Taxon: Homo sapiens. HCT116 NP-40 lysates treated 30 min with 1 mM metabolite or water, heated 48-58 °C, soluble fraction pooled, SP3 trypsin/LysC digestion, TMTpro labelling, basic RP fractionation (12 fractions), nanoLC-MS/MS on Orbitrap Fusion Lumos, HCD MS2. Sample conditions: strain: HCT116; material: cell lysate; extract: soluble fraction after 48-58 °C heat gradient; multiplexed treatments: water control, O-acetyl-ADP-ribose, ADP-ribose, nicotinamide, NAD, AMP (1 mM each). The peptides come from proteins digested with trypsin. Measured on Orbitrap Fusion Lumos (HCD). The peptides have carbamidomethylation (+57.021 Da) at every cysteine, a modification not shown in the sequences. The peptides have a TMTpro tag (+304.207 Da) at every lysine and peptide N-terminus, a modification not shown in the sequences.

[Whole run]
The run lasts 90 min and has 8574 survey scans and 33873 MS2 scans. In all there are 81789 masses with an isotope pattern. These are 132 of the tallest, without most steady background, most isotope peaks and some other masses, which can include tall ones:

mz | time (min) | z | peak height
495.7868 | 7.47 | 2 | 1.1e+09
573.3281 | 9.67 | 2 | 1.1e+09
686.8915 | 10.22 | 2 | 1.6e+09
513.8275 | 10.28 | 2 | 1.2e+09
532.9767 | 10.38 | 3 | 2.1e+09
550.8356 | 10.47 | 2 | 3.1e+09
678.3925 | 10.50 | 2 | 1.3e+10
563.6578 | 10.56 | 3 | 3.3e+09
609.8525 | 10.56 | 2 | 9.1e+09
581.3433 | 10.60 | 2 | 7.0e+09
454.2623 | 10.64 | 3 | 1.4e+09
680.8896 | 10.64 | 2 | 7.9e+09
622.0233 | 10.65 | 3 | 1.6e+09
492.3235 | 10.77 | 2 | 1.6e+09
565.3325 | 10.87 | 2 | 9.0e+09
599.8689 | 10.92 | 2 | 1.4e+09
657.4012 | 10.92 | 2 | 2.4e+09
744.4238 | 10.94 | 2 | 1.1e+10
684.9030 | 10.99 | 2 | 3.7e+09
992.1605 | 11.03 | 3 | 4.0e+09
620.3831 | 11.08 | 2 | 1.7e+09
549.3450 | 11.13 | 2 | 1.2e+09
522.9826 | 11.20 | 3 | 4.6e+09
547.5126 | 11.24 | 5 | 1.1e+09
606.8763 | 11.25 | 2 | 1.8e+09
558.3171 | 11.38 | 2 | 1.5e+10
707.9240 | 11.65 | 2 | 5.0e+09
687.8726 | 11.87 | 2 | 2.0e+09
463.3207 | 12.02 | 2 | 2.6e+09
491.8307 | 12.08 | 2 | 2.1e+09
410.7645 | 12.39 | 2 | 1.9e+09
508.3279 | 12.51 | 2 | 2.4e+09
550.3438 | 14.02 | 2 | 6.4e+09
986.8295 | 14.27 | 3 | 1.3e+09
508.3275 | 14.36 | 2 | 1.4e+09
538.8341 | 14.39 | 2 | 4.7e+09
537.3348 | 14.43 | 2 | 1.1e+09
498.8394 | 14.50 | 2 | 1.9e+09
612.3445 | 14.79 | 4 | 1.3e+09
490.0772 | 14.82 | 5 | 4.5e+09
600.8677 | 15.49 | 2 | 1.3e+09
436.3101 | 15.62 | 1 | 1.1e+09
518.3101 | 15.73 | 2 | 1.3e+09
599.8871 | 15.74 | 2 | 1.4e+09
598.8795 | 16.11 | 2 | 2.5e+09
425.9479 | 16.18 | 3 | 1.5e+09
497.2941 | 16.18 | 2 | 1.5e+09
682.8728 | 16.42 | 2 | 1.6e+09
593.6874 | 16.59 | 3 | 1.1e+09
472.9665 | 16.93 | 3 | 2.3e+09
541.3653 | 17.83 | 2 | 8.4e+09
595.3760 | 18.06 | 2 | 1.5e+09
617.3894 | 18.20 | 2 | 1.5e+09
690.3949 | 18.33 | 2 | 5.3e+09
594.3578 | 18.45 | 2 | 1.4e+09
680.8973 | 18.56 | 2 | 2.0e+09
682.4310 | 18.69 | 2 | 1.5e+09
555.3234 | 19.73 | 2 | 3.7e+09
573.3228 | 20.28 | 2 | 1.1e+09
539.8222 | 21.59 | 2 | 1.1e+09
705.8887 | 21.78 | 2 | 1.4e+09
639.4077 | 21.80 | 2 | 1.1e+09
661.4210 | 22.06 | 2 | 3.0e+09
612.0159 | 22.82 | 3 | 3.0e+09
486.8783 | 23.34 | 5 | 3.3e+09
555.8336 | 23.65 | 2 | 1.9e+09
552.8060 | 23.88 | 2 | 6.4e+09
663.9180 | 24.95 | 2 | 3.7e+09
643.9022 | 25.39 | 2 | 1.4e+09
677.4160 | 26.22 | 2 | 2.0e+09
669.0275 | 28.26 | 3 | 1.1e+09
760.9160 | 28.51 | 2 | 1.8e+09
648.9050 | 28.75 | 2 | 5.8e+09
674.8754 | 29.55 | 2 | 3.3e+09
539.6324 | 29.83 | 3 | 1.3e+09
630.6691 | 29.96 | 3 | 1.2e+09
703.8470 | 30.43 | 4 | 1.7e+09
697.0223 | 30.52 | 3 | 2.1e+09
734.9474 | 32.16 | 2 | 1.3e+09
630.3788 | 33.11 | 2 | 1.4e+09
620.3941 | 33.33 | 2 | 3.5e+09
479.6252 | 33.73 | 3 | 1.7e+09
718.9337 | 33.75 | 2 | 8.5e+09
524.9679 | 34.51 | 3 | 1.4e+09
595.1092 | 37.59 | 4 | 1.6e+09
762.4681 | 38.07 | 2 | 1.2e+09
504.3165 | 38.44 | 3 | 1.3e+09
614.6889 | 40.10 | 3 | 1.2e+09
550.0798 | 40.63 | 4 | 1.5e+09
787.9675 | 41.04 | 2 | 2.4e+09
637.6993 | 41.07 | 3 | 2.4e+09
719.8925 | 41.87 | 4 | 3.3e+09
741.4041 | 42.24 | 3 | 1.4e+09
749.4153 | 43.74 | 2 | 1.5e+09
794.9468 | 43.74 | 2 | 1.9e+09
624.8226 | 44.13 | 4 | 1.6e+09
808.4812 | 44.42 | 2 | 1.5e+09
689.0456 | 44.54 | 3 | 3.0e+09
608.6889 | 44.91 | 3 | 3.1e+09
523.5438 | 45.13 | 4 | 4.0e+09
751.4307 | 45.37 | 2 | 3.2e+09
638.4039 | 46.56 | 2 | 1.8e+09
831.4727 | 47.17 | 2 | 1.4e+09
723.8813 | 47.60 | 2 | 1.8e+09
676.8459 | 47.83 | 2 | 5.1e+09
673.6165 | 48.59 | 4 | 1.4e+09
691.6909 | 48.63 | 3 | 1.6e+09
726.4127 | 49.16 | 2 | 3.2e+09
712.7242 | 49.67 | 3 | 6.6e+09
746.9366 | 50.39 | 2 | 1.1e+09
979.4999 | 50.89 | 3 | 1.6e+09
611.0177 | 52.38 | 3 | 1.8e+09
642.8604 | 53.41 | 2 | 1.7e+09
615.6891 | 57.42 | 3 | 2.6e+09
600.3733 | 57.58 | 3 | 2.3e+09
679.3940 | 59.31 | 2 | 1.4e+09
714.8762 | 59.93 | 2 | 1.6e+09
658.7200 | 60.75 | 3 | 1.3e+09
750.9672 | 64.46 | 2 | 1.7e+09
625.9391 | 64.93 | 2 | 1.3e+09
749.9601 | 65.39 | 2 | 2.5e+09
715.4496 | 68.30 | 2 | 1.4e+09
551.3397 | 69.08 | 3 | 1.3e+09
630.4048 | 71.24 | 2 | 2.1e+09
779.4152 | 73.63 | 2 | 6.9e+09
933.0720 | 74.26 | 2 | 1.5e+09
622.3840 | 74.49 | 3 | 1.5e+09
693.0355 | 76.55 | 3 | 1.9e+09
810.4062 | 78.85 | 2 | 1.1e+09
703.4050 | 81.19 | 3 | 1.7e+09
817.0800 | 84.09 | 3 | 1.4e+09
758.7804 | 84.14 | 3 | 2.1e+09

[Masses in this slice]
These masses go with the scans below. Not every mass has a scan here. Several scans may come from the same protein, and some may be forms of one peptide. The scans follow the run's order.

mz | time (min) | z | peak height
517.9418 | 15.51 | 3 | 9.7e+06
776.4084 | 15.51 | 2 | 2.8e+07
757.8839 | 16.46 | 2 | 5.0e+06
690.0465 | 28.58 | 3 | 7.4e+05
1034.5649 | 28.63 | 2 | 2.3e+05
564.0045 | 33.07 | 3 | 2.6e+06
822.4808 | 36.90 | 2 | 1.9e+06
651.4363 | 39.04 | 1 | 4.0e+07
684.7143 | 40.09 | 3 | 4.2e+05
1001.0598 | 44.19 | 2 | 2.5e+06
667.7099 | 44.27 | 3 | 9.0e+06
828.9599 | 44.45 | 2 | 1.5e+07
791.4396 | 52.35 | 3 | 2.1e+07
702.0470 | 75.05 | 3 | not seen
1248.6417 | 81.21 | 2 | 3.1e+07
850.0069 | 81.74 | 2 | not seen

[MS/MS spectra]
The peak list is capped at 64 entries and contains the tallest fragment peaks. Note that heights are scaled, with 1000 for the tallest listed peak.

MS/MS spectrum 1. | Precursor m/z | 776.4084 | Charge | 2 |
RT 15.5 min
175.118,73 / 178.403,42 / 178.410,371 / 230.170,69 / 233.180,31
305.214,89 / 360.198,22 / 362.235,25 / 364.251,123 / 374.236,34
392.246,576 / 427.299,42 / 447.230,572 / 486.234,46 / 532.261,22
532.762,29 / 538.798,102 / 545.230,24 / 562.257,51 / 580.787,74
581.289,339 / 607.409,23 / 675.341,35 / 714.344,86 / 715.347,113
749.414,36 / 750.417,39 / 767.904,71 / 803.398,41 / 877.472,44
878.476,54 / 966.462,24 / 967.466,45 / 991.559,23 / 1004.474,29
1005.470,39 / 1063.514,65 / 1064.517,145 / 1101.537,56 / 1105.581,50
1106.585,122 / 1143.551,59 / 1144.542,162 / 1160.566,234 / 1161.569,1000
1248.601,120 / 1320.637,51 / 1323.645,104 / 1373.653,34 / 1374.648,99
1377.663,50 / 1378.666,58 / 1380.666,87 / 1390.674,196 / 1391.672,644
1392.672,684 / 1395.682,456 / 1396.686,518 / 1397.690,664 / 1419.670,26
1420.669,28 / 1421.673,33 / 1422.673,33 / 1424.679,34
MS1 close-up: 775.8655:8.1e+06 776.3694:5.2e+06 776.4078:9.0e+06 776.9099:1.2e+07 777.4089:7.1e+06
First choice: SPPYQLDSQGR - 99%
What each peak is:
* 175.118 = y1
* 305.214 = tag ion
* 360.198 = y3
* 364.251 = a1
* 392.246 = b1
* 447.230 = y4
* 486.234 = PPYQ internal
* 532.261 = y9++
* 532.762 = y9++ 13C
* 545.230 = y5-NH3
* 562.257 = y5
* 580.787 = y10++
* 675.341 = y6
* 714.344 = PPYQLD internal
* 749.414 = b4
* 803.398 = y7
* 877.472 = b5
* 966.462 = y8
* 1063.514 = y9
* 1105.581 = b7
* 1143.551 = y10-NH3
* 1160.566 = y10

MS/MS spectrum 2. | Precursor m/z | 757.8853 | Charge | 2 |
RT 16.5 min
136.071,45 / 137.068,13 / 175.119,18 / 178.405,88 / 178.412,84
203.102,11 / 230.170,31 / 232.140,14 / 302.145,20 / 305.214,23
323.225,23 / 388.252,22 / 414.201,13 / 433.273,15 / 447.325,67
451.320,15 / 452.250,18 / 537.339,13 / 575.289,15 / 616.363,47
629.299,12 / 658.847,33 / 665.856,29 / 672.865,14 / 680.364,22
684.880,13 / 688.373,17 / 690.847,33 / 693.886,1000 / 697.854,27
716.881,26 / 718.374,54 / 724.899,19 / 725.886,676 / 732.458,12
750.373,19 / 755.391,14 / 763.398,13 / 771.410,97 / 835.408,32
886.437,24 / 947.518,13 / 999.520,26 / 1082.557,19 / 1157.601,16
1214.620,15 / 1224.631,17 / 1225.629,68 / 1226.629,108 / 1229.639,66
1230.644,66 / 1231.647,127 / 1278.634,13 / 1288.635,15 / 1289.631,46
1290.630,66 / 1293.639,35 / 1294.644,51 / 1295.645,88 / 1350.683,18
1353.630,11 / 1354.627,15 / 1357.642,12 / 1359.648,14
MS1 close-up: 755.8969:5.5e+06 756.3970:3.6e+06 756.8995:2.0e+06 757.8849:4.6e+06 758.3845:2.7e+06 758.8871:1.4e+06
First choice: M[Oxidation]IDM[Oxidation]LAANSGR - 90%
What each peak is:
* 175.119 = y1
* 232.140 = y2
* 302.145 = y3-NH3
* 305.214 = tag ion
* 452.250 = b1
* 537.339 = a2
* 575.289 = y6
* 616.363 = b3-CH4SO
* 680.364 = b3
* 688.373 = y7
* 725.886 = precursor-CH4SO++
* 763.398 = b4-CH4SO
* 771.410 = y8-CH4SO
* 835.408 = y8
* 886.437 = y9-CH4SO
* 947.518 = b6-CH4SO
* 999.520 = y10-CH4SO
* 1082.557 = b7

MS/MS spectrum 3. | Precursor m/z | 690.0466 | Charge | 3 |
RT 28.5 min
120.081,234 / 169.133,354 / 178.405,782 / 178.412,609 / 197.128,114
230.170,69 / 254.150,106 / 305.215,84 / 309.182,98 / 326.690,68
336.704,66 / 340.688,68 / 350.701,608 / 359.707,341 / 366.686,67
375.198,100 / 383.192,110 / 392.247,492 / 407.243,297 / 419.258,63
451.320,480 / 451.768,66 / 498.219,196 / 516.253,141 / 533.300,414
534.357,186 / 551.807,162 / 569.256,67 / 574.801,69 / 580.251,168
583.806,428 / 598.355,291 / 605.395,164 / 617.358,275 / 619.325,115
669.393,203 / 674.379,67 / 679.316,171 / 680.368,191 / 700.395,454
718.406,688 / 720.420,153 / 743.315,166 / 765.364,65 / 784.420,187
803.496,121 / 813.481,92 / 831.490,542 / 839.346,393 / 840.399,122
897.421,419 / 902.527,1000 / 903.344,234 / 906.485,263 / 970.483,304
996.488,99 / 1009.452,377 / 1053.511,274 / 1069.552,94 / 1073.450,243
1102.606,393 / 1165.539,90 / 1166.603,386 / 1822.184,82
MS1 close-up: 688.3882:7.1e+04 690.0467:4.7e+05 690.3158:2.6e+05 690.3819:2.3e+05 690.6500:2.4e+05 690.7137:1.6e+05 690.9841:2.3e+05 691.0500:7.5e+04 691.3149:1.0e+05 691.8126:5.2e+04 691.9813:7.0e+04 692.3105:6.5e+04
First choice: SPQTLAPVGEDAM[Oxidation]K - 99%
What each peak is:
* 254.150 = PVG internal
* 305.215 = tag ion
* 326.690 = y3-NH3++
* 383.192 = PVGE internal
* 392.247 = b1
* 451.320 = y1
* 498.219 = PVGED internal
* 534.357 = y2-CH4SO
* 551.807 = y8-CH4SO++
* 569.256 = PVGEDA internal
* 574.801 = y8-H2O++
* 583.806 = y8++
* 598.355 = y2
* 605.395 = y3-CH4SO
* 617.358 = b3
* 619.325 = y9++
* 669.393 = y3
* 700.395 = b4-H2O
* 718.406 = b4
* 720.420 = y4-CH4SO
* 784.420 = y4
* 803.496 = a5
* 813.481 = b5-H2O
* 831.490 = b5
* 902.527 = b6
* 906.485 = y6-CH4SO
* 970.483 = y6
* 1069.552 = y7
* 1102.606 = y8-CH4SO
* 1166.603 = y8

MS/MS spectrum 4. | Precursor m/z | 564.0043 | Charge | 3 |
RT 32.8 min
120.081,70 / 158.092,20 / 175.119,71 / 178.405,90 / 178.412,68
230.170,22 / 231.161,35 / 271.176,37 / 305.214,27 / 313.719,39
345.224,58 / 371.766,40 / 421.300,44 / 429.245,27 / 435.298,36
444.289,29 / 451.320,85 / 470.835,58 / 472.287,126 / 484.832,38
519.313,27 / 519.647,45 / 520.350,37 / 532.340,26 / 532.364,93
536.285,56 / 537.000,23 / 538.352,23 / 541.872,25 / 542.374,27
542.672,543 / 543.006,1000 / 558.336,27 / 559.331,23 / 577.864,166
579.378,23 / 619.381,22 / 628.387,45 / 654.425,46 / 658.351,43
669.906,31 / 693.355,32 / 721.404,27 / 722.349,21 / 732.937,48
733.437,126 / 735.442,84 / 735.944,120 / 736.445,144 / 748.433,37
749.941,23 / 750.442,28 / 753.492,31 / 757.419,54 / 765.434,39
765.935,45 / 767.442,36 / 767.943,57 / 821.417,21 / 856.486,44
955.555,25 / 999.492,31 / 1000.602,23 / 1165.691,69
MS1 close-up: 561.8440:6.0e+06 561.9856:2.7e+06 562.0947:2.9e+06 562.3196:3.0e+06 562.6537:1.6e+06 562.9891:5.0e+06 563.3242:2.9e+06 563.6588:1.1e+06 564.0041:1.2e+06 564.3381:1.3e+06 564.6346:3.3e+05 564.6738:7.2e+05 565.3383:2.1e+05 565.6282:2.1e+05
First choice: RPIVVVADTM[Oxidation]LR - 99%
What each peak is:
* 158.092 = y1-NH3
* 175.119 = y1
* 231.161 = b1++
* 271.176 = y2-NH3
* 305.214 = tag ion
* 435.298 = b5++
* 472.287 = y4-CH4SO
* 484.832 = b6++
* 520.350 = b7++
* 536.285 = y4
* 542.672 = precursor-CH4SO+++
* 543.006 = precursor-CH4SO+++ 13C
* 577.864 = b8++
* 619.381 = b9-H2O++
* 628.387 = b9++
* 654.425 = b3-NH3
* 658.351 = y6-CH4SO
* 722.349 = y6
* 749.941 = b11-NH3++
* 750.442 = b11-NH3++ 13C
* 753.492 = b4-NH3
* 757.419 = y7-CH4SO
* 821.417 = y7
* 856.486 = y8-CH4SO
* 955.555 = y9-CH4SO
* 1165.691 = y11-CH4SO

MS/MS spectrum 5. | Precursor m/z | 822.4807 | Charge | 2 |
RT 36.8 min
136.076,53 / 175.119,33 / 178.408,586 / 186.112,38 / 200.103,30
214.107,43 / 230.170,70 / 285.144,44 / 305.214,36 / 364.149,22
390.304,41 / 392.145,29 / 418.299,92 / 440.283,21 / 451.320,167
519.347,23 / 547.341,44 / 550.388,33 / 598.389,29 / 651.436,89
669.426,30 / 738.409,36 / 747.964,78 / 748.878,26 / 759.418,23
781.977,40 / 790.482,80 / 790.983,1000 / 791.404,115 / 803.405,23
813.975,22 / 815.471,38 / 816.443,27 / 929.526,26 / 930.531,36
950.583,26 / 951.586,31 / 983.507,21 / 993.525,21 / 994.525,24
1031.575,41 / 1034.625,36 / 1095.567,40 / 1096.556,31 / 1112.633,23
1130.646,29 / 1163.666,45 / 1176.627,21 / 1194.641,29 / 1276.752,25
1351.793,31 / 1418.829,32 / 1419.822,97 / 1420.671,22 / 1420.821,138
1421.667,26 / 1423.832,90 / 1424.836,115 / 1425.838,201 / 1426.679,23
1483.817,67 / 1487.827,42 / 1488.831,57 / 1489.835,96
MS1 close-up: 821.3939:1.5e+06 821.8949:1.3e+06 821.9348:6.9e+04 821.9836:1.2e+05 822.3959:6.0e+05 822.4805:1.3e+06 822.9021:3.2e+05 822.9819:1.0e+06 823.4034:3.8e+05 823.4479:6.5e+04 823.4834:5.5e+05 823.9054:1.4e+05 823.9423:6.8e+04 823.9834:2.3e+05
First choice: LEM[Oxidation]EGITVK - 90%
What each peak is:
* 305.214 = tag ion
* 390.304 = a1
* 418.299 = b1
* 451.320 = y1
* 519.347 = a2
* 547.341 = b2
* 550.388 = y2
* 651.436 = y3
* 759.418 = b4-CH4SO
* 790.482 = precursor-CH4SO++
* 816.443 = b5-CH4SO
* 929.526 = b6-CH4SO
* 950.583 = y6
* 951.586 = y6 13C
* 993.525 = b6
* 994.525 = b6 13C

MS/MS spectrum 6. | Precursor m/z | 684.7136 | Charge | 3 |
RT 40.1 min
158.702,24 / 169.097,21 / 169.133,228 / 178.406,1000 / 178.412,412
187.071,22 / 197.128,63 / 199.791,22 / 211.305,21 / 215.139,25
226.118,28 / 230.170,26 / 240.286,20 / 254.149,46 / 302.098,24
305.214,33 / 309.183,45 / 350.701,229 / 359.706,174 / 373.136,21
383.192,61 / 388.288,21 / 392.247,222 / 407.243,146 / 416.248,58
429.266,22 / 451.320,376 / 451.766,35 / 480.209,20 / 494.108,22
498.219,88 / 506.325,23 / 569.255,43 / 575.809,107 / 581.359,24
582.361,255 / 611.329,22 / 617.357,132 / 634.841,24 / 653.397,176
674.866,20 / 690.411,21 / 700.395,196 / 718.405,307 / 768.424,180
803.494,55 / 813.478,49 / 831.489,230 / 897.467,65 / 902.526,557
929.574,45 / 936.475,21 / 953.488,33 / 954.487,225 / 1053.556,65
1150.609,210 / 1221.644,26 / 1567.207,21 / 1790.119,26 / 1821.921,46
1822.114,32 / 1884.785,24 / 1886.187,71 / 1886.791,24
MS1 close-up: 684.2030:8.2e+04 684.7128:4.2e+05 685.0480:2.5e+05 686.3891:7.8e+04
Against scan 3, the neutral mass is about 16.00 Da lighter. Recurring here: scan 3's b1, b3, b4, b5, b6 and y1. Shifted by that mass: scan 3's y2 to 582.361, y3 to 653.397, y4 to 768.424, y6 to 954.487, y7 to 1053.556.
First choice: SPQTLAPVGEDAMK - 99%
What each peak is:
* 169.097 = AP internal
* 169.133 = PV-CO internal
* 187.071 = GE internal
* 197.128 = PV internal
* 215.139 = TL internal
* 226.118 = PQ internal
* 254.149 = PVG internal
* 302.098 = GED internal
* 305.214 = tag ion
* 373.136 = GEDA internal
* 383.192 = PVGE internal
* 392.247 = b1
* 451.320 = y1
* 498.219 = PVGED internal
* 569.255 = PVGEDA internal
* 575.809 = y8++
* 582.361 = y2
* 611.329 = y9++
* 617.357 = b3
* 653.397 = y3
* 690.411 = a4
* 700.395 = b4-H2O
* 718.405 = b4
* 768.424 = y4
* 803.494 = a5
* 813.478 = b5-H2O
* 831.489 = b5
* 897.467 = y5
* 902.526 = b6
* 936.475 = y6-H2O
* 954.487 = y6
* 1053.556 = y7
* 1150.609 = y8
* 1221.644 = y9

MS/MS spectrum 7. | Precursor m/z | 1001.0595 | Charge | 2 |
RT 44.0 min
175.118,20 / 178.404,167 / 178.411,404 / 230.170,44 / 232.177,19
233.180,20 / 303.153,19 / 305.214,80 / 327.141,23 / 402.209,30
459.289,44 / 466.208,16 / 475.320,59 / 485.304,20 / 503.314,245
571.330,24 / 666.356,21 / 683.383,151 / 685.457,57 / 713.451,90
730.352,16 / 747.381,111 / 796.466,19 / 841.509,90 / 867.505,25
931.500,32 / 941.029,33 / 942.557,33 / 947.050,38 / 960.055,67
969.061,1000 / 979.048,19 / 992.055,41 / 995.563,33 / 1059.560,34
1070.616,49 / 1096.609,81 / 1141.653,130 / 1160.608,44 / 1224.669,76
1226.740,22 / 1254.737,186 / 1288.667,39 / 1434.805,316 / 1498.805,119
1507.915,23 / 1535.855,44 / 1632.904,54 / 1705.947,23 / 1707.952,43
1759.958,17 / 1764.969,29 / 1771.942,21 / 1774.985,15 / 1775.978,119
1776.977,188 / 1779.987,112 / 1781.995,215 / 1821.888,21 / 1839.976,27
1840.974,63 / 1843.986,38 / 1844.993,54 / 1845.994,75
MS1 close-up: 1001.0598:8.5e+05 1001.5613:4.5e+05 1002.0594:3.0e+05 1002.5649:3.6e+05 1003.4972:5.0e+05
First choice: PTPIQTQAIPAIM[Oxidation]SGR - 99%
What each peak is:
* 175.118 = y1
* 305.214 = tag ion
* 402.209 = y4-CH4SO
* 466.208 = y4
* 475.320 = a2
* 485.304 = b2-H2O
* 503.314 = b2
* 683.383 = y7-CH4SO
* 685.457 = a4
* 713.451 = b4
* 730.352 = y7-NH3
* 747.381 = y7
* 796.466 = y8-CH4SO
* 841.509 = b5
* 867.505 = y9-CH4SO
* 931.500 = y9
* 942.557 = b6
* 969.061 = precursor-CH4SO++
* 992.055 = precursor-H2O++
* 995.563 = y10-CH4SO
* 1059.560 = y10
* 1070.616 = b7
* 1096.609 = y11-CH4SO
* 1141.653 = b8
* 1160.608 = y11
* 1224.669 = y12-CH4SO
* 1226.740 = a9
* 1254.737 = b9
* 1288.667 = y12
* 1434.805 = y14-CH4SO
* 1498.805 = y14
* 1535.855 = y15-CH4SO

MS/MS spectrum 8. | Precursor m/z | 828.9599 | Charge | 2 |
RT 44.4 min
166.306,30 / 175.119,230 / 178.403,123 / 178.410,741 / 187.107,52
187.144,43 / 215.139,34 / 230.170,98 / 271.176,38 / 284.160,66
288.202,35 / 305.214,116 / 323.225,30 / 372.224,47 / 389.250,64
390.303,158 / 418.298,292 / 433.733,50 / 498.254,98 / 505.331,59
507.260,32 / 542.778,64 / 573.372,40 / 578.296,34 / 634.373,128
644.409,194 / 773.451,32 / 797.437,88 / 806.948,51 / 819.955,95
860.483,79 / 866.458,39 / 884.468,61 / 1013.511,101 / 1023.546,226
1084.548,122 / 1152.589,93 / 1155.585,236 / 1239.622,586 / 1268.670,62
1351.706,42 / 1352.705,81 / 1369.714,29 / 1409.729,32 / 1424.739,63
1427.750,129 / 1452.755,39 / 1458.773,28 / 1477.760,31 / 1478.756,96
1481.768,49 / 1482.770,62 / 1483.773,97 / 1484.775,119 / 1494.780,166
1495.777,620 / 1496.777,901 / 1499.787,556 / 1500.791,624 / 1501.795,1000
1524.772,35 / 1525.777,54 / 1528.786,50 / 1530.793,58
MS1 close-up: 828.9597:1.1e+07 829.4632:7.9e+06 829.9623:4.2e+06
First choice: ISEYSEAAITIR - 99%
What each peak is:
* 175.119 = y1
* 271.176 = y2-NH3
* 288.202 = y2
* 305.214 = tag ion
* 372.224 = y3-NH3
* 389.250 = y3
* 390.303 = a1
* 418.298 = b1
* 505.331 = b2
* 573.372 = y5
* 634.373 = b3
* 644.409 = y6
* 773.451 = y7
* 797.437 = b4
* 819.955 = precursor-H2O++
* 860.483 = y8
* 866.458 = b5-H2O
* 884.468 = b5
* 1013.511 = b6
* 1023.546 = y9
* 1084.548 = b7
* 1152.589 = y10
* 1155.585 = b8
* 1239.622 = y11
* 1268.670 = b9
* 1351.706 = b10-H2O
* 1369.714 = b10

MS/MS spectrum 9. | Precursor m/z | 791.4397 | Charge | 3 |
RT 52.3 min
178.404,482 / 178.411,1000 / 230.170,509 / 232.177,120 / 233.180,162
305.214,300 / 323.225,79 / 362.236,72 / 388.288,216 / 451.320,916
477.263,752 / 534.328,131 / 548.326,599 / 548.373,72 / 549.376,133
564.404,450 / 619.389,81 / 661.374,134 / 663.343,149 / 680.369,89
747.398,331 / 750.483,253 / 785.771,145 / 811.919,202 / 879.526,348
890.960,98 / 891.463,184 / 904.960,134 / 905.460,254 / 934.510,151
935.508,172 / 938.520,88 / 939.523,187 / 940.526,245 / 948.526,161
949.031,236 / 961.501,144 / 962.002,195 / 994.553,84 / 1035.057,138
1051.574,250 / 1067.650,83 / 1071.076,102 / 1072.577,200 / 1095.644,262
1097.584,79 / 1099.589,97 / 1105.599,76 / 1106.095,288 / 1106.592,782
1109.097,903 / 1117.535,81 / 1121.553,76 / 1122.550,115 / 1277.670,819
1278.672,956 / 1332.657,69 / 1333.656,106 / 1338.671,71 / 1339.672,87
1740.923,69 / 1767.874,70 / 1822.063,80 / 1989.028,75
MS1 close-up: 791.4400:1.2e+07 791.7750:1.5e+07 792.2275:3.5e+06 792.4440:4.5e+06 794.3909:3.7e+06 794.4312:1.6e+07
First choice: GDWKPEGDEWLK - 99%
What each peak is:
* 305.214 = tag ion
* 362.236 = b1
* 451.320 = y1
* 477.263 = b2
* 548.326 = b4++
* 564.404 = y2
* 661.374 = b6++
* 663.343 = b3
* 747.398 = b8++
* 750.483 = y3
* 785.771 = precursor-NH3+++
* 811.919 = b9++
* 879.526 = y4
* 904.960 = b10++
* 905.460 = b10++ 13C
* 939.523 = y10-H2O++
* 948.526 = y10++
* 949.031 = y10++ 13C
* 961.501 = b11++
* 962.002 = b11++ 13C
* 994.553 = y5
* 1051.574 = y6
* 1067.650 = a4
* 1095.644 = b4
* 1277.670 = y8
* 1278.672 = y8 13C

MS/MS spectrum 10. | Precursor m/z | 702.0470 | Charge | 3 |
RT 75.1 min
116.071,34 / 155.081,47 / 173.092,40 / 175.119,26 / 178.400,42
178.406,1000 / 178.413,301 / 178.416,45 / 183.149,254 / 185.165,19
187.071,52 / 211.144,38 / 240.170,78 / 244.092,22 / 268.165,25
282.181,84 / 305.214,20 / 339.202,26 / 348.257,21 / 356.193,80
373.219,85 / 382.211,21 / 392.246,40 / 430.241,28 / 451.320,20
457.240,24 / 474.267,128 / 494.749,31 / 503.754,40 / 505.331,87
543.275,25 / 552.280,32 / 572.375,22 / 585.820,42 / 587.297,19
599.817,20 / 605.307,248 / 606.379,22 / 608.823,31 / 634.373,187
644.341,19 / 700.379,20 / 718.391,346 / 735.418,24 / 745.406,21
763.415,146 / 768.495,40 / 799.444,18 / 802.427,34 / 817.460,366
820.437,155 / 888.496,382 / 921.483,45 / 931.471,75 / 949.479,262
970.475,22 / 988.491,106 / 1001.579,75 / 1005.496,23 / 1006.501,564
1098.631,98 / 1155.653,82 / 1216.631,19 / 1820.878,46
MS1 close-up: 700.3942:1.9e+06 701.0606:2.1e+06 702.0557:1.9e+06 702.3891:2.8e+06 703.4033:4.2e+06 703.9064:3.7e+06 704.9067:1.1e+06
First choice: SLEEGEGPIAVIMTPTR - 99%
What each peak is:
* 155.081 = GP internal
* 175.119 = y1
* 183.149 = PI-CO internal
* 187.071 = EG internal
* 211.144 = PI internal
* 244.092 = GEG internal
* 268.165 = GPI internal
* 282.181 = PIA internal
* 305.214 = tag ion
* 339.202 = GPIA internal
* 356.193 = y3-NH3
* 373.219 = y3
* 392.246 = b1
* 457.240 = y4-NH3
* 474.267 = y4
* 505.331 = b2
* 587.297 = y5-H2O
* 605.307 = y5
* 606.379 = a3
* 634.373 = b3
* 700.379 = y6-H2O
* 718.391 = y6
* 735.418 = a4
* 745.406 = b4-H2O
* 763.415 = b4
* 799.444 = y7-H2O
* 802.427 = b5-H2O
* 817.460 = y7
* 820.437 = b5
* 888.496 = y8
* 921.483 = a6
* 931.471 = b6-H2O
* 949.479 = b6
* 988.491 = b7-H2O
* 1001.579 = y9
* 1006.501 = b7
* 1098.631 = y10
* 1155.653 = y11
* 1216.631 = b9

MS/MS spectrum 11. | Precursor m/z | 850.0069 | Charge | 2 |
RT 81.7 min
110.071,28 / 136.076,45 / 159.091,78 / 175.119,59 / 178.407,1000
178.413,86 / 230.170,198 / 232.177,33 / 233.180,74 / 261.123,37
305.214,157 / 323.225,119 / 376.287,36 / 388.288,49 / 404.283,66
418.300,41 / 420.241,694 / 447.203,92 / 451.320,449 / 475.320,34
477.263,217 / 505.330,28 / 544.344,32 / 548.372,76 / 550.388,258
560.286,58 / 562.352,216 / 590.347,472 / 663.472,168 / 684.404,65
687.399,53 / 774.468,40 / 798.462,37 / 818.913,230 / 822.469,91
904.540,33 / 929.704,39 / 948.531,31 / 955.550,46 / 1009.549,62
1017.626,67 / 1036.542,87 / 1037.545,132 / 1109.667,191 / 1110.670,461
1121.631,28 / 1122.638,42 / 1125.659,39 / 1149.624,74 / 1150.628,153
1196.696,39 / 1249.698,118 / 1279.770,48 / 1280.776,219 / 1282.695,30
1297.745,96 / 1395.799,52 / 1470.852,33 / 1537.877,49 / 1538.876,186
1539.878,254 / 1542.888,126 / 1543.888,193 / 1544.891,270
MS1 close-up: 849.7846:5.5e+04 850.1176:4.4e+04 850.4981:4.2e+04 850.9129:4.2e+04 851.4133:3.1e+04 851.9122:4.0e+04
First choice: no peptide assigned

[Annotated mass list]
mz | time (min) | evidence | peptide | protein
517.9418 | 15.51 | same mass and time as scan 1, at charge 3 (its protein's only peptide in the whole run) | SPPYQLDSQGR | BCAM (rests on one peptide)
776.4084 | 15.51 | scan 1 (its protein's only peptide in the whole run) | SPPYQLDSQGR | BCAM (rests on one peptide)
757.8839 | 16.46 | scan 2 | M[Oxidation]IDM[Oxidation]LAANSGR | DDX46
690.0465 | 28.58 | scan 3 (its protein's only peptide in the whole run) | SPQTLAPVGEDAM[Oxidation]K | SYMPK (rests on one peptide)
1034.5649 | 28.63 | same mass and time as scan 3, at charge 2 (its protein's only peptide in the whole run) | SPQTLAPVGEDAM[Oxidation]K | SYMPK (rests on one peptide)
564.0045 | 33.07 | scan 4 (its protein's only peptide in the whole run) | RPIVVVADTM[Oxidation]LR | OTUD7A (or a close relative) (rests on one peptide)
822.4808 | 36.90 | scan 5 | LEM[Oxidation]EGITVK | DDX46
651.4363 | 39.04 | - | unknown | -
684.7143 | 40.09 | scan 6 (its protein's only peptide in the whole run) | SPQTLAPVGEDAMK | SYMPK (rests on one peptide)
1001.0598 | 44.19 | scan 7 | PTPIQTQAIPAIM[Oxidation]SGR | DDX46
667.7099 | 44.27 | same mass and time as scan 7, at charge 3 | PTPIQTQAIPAIM[Oxidation]SGR | DDX46
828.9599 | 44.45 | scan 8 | ISEYSEAAITIR | DDX46
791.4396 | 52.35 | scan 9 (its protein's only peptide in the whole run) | GDWKPEGDEWLK | TMEM38B (rests on one peptide)
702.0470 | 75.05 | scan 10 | SLEEGEGPIAVIMTPTR | DDX46
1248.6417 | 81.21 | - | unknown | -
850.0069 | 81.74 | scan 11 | unknown | -

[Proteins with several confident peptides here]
- Scans 2, 5, 7, 8 and 10: 5 peptides of Probable ATP-dependent RNA helicase DDX46 (DDX46, Q7L014). These scans cover residues 355-363, 395-410, 439-455, 506-516 and 958-969 of its 1031 residues.